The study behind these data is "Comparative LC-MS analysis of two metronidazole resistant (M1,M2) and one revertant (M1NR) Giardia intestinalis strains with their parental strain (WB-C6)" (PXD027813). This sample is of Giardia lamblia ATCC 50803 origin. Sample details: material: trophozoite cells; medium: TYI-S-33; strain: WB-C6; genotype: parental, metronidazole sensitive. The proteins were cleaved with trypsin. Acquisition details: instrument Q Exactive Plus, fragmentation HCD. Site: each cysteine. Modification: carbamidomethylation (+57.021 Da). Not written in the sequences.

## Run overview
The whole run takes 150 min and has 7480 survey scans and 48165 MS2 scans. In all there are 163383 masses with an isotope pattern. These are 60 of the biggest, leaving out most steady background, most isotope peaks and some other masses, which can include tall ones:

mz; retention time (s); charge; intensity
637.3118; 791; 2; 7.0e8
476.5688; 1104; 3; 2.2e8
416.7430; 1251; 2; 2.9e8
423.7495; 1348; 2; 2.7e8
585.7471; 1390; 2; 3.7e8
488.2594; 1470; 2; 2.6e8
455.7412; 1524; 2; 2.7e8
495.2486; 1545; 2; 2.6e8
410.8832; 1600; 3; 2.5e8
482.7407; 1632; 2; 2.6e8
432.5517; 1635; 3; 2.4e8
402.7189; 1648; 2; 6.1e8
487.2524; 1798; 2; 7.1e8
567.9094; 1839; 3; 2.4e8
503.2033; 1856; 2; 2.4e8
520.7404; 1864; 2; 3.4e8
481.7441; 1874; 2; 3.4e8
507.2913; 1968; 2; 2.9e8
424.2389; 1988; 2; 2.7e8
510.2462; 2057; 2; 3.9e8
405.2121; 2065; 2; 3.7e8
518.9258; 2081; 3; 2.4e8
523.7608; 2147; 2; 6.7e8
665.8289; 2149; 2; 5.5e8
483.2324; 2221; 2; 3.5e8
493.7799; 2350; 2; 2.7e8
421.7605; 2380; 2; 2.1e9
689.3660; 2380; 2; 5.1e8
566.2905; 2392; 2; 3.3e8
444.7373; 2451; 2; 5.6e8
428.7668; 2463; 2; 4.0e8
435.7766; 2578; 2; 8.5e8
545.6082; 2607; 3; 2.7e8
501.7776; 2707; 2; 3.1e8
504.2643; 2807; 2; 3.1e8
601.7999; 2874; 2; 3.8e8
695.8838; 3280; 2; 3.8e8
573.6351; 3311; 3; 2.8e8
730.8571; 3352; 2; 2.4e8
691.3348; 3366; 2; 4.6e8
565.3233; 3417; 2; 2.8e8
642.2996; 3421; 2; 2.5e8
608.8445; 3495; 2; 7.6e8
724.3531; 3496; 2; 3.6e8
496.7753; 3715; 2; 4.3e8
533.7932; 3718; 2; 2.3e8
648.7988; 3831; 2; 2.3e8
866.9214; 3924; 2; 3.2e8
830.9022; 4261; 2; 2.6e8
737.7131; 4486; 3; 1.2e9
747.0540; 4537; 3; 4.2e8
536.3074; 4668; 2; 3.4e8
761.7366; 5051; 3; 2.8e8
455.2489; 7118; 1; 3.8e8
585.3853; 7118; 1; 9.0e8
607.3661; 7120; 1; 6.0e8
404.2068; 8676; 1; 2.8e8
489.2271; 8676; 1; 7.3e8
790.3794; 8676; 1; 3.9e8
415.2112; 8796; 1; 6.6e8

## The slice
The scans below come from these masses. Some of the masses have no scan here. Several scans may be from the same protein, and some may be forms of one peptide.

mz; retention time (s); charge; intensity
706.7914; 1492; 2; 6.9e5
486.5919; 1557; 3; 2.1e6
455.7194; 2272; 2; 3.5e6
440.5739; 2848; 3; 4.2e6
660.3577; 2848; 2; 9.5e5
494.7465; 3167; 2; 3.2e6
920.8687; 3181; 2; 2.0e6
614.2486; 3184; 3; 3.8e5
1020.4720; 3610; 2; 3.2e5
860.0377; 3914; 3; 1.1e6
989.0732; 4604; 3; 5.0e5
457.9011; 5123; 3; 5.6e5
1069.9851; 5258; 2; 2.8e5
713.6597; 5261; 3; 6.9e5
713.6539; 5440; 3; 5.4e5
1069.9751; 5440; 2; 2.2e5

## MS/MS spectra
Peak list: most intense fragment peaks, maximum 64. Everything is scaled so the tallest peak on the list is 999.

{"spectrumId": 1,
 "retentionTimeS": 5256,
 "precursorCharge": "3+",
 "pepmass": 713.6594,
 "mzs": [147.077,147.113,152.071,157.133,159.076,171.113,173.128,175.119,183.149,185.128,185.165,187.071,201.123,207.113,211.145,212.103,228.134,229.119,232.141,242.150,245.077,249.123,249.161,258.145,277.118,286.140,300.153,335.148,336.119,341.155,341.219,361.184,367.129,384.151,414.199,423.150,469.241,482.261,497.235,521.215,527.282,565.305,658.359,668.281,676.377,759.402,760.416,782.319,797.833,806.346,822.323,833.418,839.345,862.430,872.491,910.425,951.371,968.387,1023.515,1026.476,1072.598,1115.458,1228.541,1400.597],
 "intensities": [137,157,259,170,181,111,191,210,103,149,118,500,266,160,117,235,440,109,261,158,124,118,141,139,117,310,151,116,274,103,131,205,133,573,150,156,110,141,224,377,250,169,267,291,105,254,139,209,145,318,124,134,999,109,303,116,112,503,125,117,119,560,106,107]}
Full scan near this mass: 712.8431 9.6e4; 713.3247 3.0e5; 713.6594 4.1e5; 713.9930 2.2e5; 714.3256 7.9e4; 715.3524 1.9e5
Leading candidate: GEVQLPNGDIFEGNFCEGR isolated at M+1
Confidence: 99%
Protein: Phosphatidylinositol-4-phosphate 5-kinase (GL50803_0014628, A8B5S2)
Explained peaks:
- 159.076: a2
- 175.119: y1
- 183.149: LP-CO internal
- 187.071: b2
- 201.123: EV-CO internal
- 211.145: LP internal
- 212.103: PN internal
- 228.134: VQ internal
- 229.119: EV internal
- 232.141: y2
- 242.150: QL internal
- 249.123: FE-CO internal
- 258.145: a3
- 277.118: FE internal
- 286.140: b3
- 341.219: VQL internal
- 361.184: y3
- 384.151: PNGD internal
- 414.199: b4
- 497.235: PNGDI internal
- 521.215: y4
- 527.282: b5
- 668.281: y5
- 782.319: y6
- 797.833: y14-NH3++
- 806.346: y14++
- 822.323: y7-NH3
- 839.345: y7
- 910.425: b9
- 951.371: y8-NH3
- 968.387: y8
- 1023.515: b10
- 1115.458: y9
- 1228.541: y10
- 1400.597: y12

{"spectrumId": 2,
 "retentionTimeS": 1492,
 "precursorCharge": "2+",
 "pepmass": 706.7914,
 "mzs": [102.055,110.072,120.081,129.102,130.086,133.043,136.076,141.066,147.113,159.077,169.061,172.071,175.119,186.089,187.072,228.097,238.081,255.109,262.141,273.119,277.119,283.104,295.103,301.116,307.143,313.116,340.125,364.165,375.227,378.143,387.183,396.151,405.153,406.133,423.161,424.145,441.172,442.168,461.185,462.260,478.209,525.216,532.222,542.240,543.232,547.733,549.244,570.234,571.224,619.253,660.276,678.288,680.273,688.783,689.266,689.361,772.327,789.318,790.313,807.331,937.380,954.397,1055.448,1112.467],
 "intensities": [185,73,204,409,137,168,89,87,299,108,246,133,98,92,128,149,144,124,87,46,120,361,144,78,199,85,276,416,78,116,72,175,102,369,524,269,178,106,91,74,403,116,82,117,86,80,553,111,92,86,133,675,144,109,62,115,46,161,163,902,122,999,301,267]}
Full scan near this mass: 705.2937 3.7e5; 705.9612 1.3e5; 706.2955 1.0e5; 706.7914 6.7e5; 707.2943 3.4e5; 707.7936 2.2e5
Leading candidate: EGNGTFEEANGCK
Confidence: 99%
Protein: Phosphatidylinositol-4-phosphate 5-kinase (GL50803_0014628, A8B5S2)
Explained peaks:
- 102.055: a1
- 120.081: imm. F
- 129.102: y1-H2O
- 130.086: y1-NH3
- 133.043: imm. C(cam)
- 147.113: y1
- 159.077: a2
- 169.061: b2-H2O
- 172.071: GN internal
- 186.089: AN internal
- 187.072: b2
- 273.119: a3
- 277.119: FE internal
- 283.104: b3-H2O
- 301.116: b3
- 307.143: y2
- 340.125: b4-H2O
- 364.165: y3
- 441.172: b5-H2O
- 461.185: y4-NH3
- 478.209: y4
- 532.222: y5-NH3
- 547.733: y10-H2O++
- 549.244: y5
- 660.276: y6-H2O
- 678.288: y6
- 789.318: y7-H2O
- 807.331: y7
- 937.380: y8-NH3
- 954.397: y8
- 1055.448: y9
- 1112.467: y10

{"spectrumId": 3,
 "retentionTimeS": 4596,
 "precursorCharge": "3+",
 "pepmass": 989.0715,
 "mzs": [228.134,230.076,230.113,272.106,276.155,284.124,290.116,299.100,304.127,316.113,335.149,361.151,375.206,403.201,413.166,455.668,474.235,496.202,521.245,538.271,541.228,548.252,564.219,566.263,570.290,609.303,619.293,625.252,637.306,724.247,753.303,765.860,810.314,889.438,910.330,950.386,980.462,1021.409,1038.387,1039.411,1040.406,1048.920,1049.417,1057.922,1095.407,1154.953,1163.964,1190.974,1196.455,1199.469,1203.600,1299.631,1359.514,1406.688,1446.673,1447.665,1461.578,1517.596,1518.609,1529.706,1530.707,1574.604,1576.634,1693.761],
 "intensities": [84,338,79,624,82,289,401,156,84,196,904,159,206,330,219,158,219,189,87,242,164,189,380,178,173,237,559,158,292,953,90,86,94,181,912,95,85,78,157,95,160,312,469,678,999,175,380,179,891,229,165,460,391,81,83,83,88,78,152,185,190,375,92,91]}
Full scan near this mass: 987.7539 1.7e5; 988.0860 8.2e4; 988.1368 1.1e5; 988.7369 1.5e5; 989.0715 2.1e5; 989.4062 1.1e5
Leading candidate: GTMLYAPDPGEEQGGTYTGQWCNDCR isolated at M+2
Confidence: 99%
Protein: Phosphatidylinositol-4-phosphate 5-kinase (GL50803_0014628, A8B5S2)
Explained peaks:
- 230.076: ND internal
- 272.106: b3-H2O
- 284.124: APD internal
- 290.116: b3
- 316.113: GEE internal
- 335.149: y2
- 375.206: a4
- 403.201: b4
- 413.166: PGEE internal
- 455.668: y6++
- 496.202: PDPGE internal
- 538.271: a5
- 541.228: PGEEQ internal
- 548.252: b5-H2O
- 564.219: y4
- 566.263: b5
- 609.303: a6
- 619.293: b6-H2O
- 637.306: b6
- 724.247: y5
- 910.330: y6
- 1038.387: y7
- 1048.920: y18-H2O++
- 1049.417: y18-H2O++ isotope
- 1057.922: y18++
- 1095.407: y8
- 1154.953: y20-H2O++
- 1163.964: y20++
- 1196.455: y9
- 1199.469: y21++
- 1359.514: y10
- 1517.596: y12
- 1518.609: y12 isotope
- 1574.604: y13

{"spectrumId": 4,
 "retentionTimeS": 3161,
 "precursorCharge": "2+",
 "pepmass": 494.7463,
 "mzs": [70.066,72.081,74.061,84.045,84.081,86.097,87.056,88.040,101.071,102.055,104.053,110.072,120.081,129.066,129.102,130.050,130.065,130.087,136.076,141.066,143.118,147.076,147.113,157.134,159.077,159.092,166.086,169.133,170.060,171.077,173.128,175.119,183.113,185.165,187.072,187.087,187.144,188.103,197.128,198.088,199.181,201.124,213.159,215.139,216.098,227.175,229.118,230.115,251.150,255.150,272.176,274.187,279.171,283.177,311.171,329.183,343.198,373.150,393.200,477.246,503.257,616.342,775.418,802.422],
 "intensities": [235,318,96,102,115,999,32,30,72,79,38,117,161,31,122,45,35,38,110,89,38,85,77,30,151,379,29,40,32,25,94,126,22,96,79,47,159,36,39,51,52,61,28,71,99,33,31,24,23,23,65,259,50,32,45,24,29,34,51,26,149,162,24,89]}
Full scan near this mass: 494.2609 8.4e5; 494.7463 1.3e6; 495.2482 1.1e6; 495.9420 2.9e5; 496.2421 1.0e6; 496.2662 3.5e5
Leading candidate: GEWLNDVR
Confidence: 99%
Protein: Phosphatidylinositol-4-phosphate 5-kinase (GL50803_0014628, A8B5S2)
Explained peaks:
- 72.081: imm. V
- 84.045: imm. E-H2O
- 86.097: imm. L/I
- 87.056: imm. N
- 88.040: imm. D
- 102.055: imm. E
- 159.077: a2
- 159.092: imm. W
- 175.119: y1
- 187.072: b2
- 274.187: y2
- 373.150: b3
- 393.200: y6-NH3++
- 503.257: y4
- 616.342: y5
- 802.422: y6

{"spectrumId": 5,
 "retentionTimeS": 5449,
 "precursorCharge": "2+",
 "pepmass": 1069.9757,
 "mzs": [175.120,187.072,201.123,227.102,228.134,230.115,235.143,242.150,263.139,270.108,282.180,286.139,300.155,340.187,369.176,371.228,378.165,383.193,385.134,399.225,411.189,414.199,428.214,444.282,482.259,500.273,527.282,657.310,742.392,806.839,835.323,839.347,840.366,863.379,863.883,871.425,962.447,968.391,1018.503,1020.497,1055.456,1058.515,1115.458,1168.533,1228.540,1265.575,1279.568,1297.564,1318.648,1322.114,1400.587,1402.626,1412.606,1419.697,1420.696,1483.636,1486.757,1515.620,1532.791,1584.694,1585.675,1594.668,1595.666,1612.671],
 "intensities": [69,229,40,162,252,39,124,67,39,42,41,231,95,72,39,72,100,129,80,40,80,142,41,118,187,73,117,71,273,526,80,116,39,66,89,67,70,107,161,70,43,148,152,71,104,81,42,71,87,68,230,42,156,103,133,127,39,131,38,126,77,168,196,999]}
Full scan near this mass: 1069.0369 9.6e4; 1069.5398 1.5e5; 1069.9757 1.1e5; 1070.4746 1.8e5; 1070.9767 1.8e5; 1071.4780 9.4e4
Leading candidate: GEVQLPN(deam)GDIFEGNFCEGR
Confidence: 99%
Protein: Phosphatidylinositol-4-phosphate 5-kinase (GL50803_0014628, A8B5S2)
Explained peaks:
- 175.120: y1
- 187.072: b2
- 228.134: VQ internal
- 242.150: QL internal
- 270.108: PN(deam)G internal
- 286.139: b3
- 383.193: LPN(deam)G internal
- 385.134: PN(deam)GD internal
- 414.199: b4
- 527.282: b5
- 806.839: y14++
- 839.347: y7
- 863.379: y15++
- 863.883: y15++ isotope
- 968.391: y8
- 1115.458: y9
- 1228.540: y10
- 1400.587: y12
- 1515.620: y13
- 1594.668: y14-H2O
- 1595.666: y14-H2O isotope
- 1612.671: y14

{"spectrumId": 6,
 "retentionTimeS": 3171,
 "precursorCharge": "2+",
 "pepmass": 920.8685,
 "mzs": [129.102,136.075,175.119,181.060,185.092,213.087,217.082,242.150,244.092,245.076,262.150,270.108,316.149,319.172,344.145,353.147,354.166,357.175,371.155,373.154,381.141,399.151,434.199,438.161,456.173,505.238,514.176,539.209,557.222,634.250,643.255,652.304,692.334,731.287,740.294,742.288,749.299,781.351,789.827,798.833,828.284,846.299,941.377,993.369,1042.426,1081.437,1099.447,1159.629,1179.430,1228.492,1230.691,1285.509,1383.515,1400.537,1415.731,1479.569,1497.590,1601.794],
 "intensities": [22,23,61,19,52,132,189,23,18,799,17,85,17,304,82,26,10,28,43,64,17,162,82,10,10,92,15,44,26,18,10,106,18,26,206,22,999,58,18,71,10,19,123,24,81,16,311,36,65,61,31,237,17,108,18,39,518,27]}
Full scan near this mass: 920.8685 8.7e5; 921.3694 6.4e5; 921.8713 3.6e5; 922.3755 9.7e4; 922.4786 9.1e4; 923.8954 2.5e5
Leading candidate: DEVPDGEGTCEFADGSR
Confidence: 99%
Protein: Phosphatidylinositol-4-phosphate 5-kinase (GL50803_0014628, A8B5S2)
Explained peaks:
- 175.119: y1
- 185.092: PD-CO internal
- 213.087: PD internal
- 217.082: a2
- 244.092: GEG internal
- 245.076: b2
- 262.150: y2
- 270.108: PDG internal
- 316.149: a3
- 319.172: y3
- 344.145: b3
- 399.151: PDGE internal
- 434.199: y4
- 456.173: PDGEG internal
- 505.238: y5
- 557.222: PDGEGT internal
- 634.250: y12-H2O++
- 643.255: y12++
- 652.304: y6
- 740.294: y14-H2O++
- 742.288: b7
- 749.299: y14++
- 781.351: y7
- 789.827: y15-H2O++
- 798.833: y15++
- 941.377: y8
- 1042.426: y9
- 1081.437: y10-H2O
- 1099.447: y10
- 1228.492: y11
- 1285.509: y12
- 1383.515: y13-NH3
- 1400.537: y13
- 1479.569: y14-H2O
- 1497.590: y14

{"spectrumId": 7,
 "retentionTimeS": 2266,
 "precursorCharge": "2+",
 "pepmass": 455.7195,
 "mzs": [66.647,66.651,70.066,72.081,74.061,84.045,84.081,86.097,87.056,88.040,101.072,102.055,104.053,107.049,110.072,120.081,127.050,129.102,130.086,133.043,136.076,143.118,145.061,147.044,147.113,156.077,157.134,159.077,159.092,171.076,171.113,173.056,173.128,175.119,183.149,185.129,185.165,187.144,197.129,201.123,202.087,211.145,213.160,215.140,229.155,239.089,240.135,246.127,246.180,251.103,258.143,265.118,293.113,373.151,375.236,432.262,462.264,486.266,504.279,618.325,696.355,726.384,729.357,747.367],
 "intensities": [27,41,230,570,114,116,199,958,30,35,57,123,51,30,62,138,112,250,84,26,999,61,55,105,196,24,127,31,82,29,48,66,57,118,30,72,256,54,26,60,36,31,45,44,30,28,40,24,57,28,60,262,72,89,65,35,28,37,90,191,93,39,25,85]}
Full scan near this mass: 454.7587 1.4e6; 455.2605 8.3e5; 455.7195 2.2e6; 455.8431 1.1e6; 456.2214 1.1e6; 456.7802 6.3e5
Leading candidate: YEGEWVK
Confidence: 95%
Protein: Phosphatidylinositol-4-phosphate 5-kinase (GL50803_0014628, A8B5S2)
Explained peaks:
- 72.081: imm. V
- 84.045: imm. E-H2O
- 84.081: imm. K-NH3
- 102.055: imm. E
- 129.102: y1-H2O
- 130.086: y1-NH3
- 136.076: imm. Y
- 147.113: y1
- 159.092: imm. W
- 229.155: y2-NH3
- 246.180: y2
- 265.118: a2
- 293.113: b2
- 373.151: GEW internal
- 432.262: y3
- 618.325: y5
- 729.357: y6-H2O
- 747.367: y6

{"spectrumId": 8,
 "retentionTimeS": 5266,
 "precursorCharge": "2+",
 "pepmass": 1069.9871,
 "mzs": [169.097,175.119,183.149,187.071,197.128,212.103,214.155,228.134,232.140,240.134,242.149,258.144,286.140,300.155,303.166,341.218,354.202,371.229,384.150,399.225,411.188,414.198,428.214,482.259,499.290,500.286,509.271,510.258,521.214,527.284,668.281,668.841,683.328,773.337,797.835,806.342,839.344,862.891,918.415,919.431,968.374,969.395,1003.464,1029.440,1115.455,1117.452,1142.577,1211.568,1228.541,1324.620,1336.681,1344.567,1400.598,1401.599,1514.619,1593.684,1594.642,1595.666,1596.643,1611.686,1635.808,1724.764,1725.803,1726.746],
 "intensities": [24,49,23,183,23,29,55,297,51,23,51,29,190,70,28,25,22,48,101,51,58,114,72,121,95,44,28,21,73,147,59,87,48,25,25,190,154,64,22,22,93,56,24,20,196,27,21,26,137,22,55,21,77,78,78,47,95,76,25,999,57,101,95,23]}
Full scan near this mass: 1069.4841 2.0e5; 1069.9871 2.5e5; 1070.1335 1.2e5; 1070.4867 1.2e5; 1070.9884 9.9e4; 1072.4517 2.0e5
Leading candidate: GEVQLPNGDIFEGNFCEGR isolated at M+1
Confidence: 99%
Protein: Phosphatidylinositol-4-phosphate 5-kinase (GL50803_0014628, A8B5S2)
Explained peaks:
- 175.119: y1
- 187.071: b2
- 212.103: PN internal
- 214.155: QL-CO internal
- 228.134: VQ internal
- 232.140: y2
- 242.149: QL internal
- 258.144: a3
- 286.140: b3
- 341.218: VQL internal
- 384.150: PNGD internal
- 414.198: b4
- 499.290: a5
- 509.271: b5-H2O
- 510.258: b5-NH3
- 521.214: y4
- 527.284: b5
- 668.281: y5
- 797.835: y14-NH3++
- 806.342: y14++
- 839.344: y7
- 862.891: y15++
- 918.415: y16-NH3++
- 1115.455: y9
- 1228.541: y10
- 1400.598: y12
- 1401.599: y12 isotope
- 1514.619: y13
- 1593.684: y14-H2O
- 1594.642: y14-NH3
- 1611.686: y14
- 1724.764: y15

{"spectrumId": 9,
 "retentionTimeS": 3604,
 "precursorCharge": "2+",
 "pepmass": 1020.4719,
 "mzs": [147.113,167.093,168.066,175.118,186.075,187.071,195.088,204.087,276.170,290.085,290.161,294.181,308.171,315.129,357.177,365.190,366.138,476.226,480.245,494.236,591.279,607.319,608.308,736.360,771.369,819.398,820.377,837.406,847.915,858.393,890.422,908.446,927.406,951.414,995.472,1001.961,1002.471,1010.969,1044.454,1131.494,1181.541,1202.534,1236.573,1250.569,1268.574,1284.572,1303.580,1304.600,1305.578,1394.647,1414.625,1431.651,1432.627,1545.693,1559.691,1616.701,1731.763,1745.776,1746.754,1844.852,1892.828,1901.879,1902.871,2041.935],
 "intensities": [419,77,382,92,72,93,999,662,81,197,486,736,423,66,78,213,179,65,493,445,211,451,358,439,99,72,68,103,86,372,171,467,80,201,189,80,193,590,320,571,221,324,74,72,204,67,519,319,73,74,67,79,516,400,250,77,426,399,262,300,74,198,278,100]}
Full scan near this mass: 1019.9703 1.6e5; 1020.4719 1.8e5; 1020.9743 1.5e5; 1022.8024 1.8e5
Leading candidate: HGIGELETASGESYQGEFK isolated at M+1
Confidence: 99%
Protein: Phosphatidylinositol-4-phosphate 5-kinase (GL50803_0014628, A8B5S2)
Explained peaks:
- 147.113: y1
- 167.093: a2
- 187.071: GE internal
- 195.088: b2
- 276.170: y2-H2O
- 290.161: b3-H2O
- 294.181: y2
- 308.171: b3
- 315.129: QGE internal
- 357.177: GIGE internal
- 365.190: b4
- 476.226: b5-H2O
- 480.245: y4
- 494.236: b5
- 591.279: b12++
- 607.319: b6
- 608.308: y5
- 736.360: b7
- 771.369: y6
- 819.398: b8-H2O
- 837.406: b8
- 858.393: y7
- 908.446: b9
- 995.472: b10
- 1010.969: precursor-H2O++
- 1044.454: y9
- 1131.494: y10
- 1181.541: b12
- 1202.534: y11
- 1250.569: b13-H2O
- 1268.574: b13
- 1303.580: y12
- 1414.625: y13-H2O
- 1431.651: b14
- 1432.627: y13
- 1545.693: y14
- 1559.691: b15
- 1616.701: b16
- 1731.763: y16
- 1745.776: b17
- 1844.852: y17
- 1892.828: b18
- 1901.879: y18
- 1902.871: y18 isotope

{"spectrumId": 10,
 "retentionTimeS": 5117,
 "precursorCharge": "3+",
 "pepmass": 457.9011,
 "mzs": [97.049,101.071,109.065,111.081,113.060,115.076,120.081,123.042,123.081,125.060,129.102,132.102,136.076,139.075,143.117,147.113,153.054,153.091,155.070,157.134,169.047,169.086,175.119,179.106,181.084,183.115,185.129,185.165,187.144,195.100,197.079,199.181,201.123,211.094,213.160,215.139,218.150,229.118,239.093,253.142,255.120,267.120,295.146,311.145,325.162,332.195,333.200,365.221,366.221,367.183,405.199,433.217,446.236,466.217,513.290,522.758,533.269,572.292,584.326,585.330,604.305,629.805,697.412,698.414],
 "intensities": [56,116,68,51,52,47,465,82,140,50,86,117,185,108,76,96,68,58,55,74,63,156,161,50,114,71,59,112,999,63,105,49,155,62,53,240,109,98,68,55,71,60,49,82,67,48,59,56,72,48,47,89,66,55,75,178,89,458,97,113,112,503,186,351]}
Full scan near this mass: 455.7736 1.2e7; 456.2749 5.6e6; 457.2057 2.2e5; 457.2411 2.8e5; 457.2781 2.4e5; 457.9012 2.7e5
Leading candidate: not identified

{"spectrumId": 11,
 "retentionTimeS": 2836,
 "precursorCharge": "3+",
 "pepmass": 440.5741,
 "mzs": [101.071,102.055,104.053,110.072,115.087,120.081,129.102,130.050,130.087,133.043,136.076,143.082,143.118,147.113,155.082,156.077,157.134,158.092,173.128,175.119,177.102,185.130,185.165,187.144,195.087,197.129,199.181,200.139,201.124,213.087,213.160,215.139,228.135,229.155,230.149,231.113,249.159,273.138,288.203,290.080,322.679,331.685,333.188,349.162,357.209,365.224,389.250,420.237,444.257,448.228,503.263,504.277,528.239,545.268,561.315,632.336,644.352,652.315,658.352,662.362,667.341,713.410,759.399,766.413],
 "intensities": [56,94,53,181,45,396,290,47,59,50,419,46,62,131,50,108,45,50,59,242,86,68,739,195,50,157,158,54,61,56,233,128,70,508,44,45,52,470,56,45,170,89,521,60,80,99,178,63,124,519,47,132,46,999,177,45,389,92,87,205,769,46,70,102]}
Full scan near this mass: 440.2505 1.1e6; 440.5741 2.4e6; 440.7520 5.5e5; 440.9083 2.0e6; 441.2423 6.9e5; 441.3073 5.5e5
Leading candidate: HGPGVLTLPDGTR
Confidence: 99%
Protein: Phosphatidylinositol-4-phosphate 5-kinase (GL50803_0014628, A8B5S2)
Explained peaks:
- 110.072: imm. H
- 158.092: y1-NH3
- 175.119: y1
- 195.087: b2
- 273.138: y5++
- 322.679: b7-H2O++
- 331.685: b7++
- 333.188: y3
- 349.162: b4
- 420.237: a5
- 448.228: b5
- 528.239: y5-NH3
- 545.268: y5
- 561.315: b6
- 644.352: b7-H2O
- 658.352: y6
- 662.362: b7
- 759.399: y7

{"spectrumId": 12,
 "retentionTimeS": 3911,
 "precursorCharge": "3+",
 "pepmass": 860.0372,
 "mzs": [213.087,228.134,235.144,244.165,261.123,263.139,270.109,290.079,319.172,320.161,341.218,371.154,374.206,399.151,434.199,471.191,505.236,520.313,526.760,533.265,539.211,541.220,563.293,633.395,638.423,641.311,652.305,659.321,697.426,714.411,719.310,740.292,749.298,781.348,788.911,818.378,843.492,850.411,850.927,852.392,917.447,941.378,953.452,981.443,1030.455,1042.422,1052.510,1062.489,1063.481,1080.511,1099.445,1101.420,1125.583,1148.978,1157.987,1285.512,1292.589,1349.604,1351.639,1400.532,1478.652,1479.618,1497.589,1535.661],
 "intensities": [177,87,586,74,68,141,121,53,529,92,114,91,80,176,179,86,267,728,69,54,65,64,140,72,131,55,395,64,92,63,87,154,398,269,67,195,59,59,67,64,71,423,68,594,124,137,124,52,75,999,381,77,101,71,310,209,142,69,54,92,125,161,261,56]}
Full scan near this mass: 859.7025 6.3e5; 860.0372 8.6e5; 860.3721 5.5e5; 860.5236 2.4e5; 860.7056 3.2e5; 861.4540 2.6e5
Leading candidate: YVGNFRDEVPDGEGTCEFADGSR isolated at M+1
Confidence: 99%
Protein: Phosphatidylinositol-4-phosphate 5-kinase (GL50803_0014628, A8B5S2)
Explained peaks:
- 213.087: PD internal
- 235.144: a2
- 263.139: b2
- 270.109: PDG internal
- 290.079: CE internal
- 319.172: y3
- 320.161: b3
- 399.151: PDGE internal
- 434.199: b4
- 471.191: y8++
- 505.236: y5
- 541.220: y10-H2O++
- 652.305: y6
- 740.292: y14-H2O++
- 749.298: y14++
- 781.348: y7
- 852.392: b7
- 941.378: y8
- 953.452: a8
- 981.443: b8
- 1042.422: y9
- 1052.510: a9
- 1063.481: b9-NH3
- 1080.511: b9
- 1099.445: y10
- 1148.978: y21-H2O++
- 1157.987: y21++
- 1285.512: y12
- 1292.589: b11
- 1349.604: b12
- 1400.532: y13
- 1478.652: b13
- 1497.589: y14
- 1535.661: b14

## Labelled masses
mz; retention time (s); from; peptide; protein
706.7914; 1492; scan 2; EGNGTFEEANGCK; Phosphatidylinositol-4-phosphate 5-kinase (A8B5S2)
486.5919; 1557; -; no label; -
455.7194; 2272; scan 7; YEGEWVK; Phosphatidylinositol-4-phosphate 5-kinase (A8B5S2)
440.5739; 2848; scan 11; HGPGVLTLPDGTR; Phosphatidylinositol-4-phosphate 5-kinase (A8B5S2)
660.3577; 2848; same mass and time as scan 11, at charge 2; HGPGVLTLPDGTR; Phosphatidylinositol-4-phosphate 5-kinase (A8B5S2)
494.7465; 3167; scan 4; GEWLNDVR; Phosphatidylinositol-4-phosphate 5-kinase (A8B5S2)
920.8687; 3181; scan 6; DEVPDGEGTCEFADGSR; Phosphatidylinositol-4-phosphate 5-kinase (A8B5S2)
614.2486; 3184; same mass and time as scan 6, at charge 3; DEVPDGEGTCEFADGSR; Phosphatidylinositol-4-phosphate 5-kinase (A8B5S2)
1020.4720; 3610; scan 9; HGIGELETASGESYQGEFK isolated at M+1; Phosphatidylinositol-4-phosphate 5-kinase (A8B5S2)
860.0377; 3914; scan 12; YVGNFRDEVPDGEGTCEFADGSR isolated at M+1; Phosphatidylinositol-4-phosphate 5-kinase (A8B5S2)
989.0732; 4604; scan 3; GTMLYAPDPGEEQGGTYTGQWCNDCR isolated at M+2; Phosphatidylinositol-4-phosphate 5-kinase (A8B5S2)
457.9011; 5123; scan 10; no label; -
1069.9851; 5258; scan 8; GEVQLPNGDIFEGNFCEGR isolated at M+1; Phosphatidylinositol-4-phosphate 5-kinase (A8B5S2)
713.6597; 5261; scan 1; GEVQLPNGDIFEGNFCEGR isolated at M+1; Phosphatidylinositol-4-phosphate 5-kinase (A8B5S2)
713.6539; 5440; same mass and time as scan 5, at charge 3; GEVQLPN(deam)GDIFEGNFCEGR; Phosphatidylinositol-4-phosphate 5-kinase (A8B5S2)
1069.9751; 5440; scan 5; GEVQLPN(deam)GDIFEGNFCEGR; Phosphatidylinositol-4-phosphate 5-kinase (A8B5S2)

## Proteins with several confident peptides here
- Scans 1, 2, 3, 4, 5, 6, 7, 8, 9, 11 and 12: 9 peptides of Phosphatidylinositol-4-phosphate 5-kinase (GL50803_0014628, A8B5S2). These scans cover residues 59-77, 108-126, 142-171, 223-248, 272-284 and 380-400 of its 568 residues.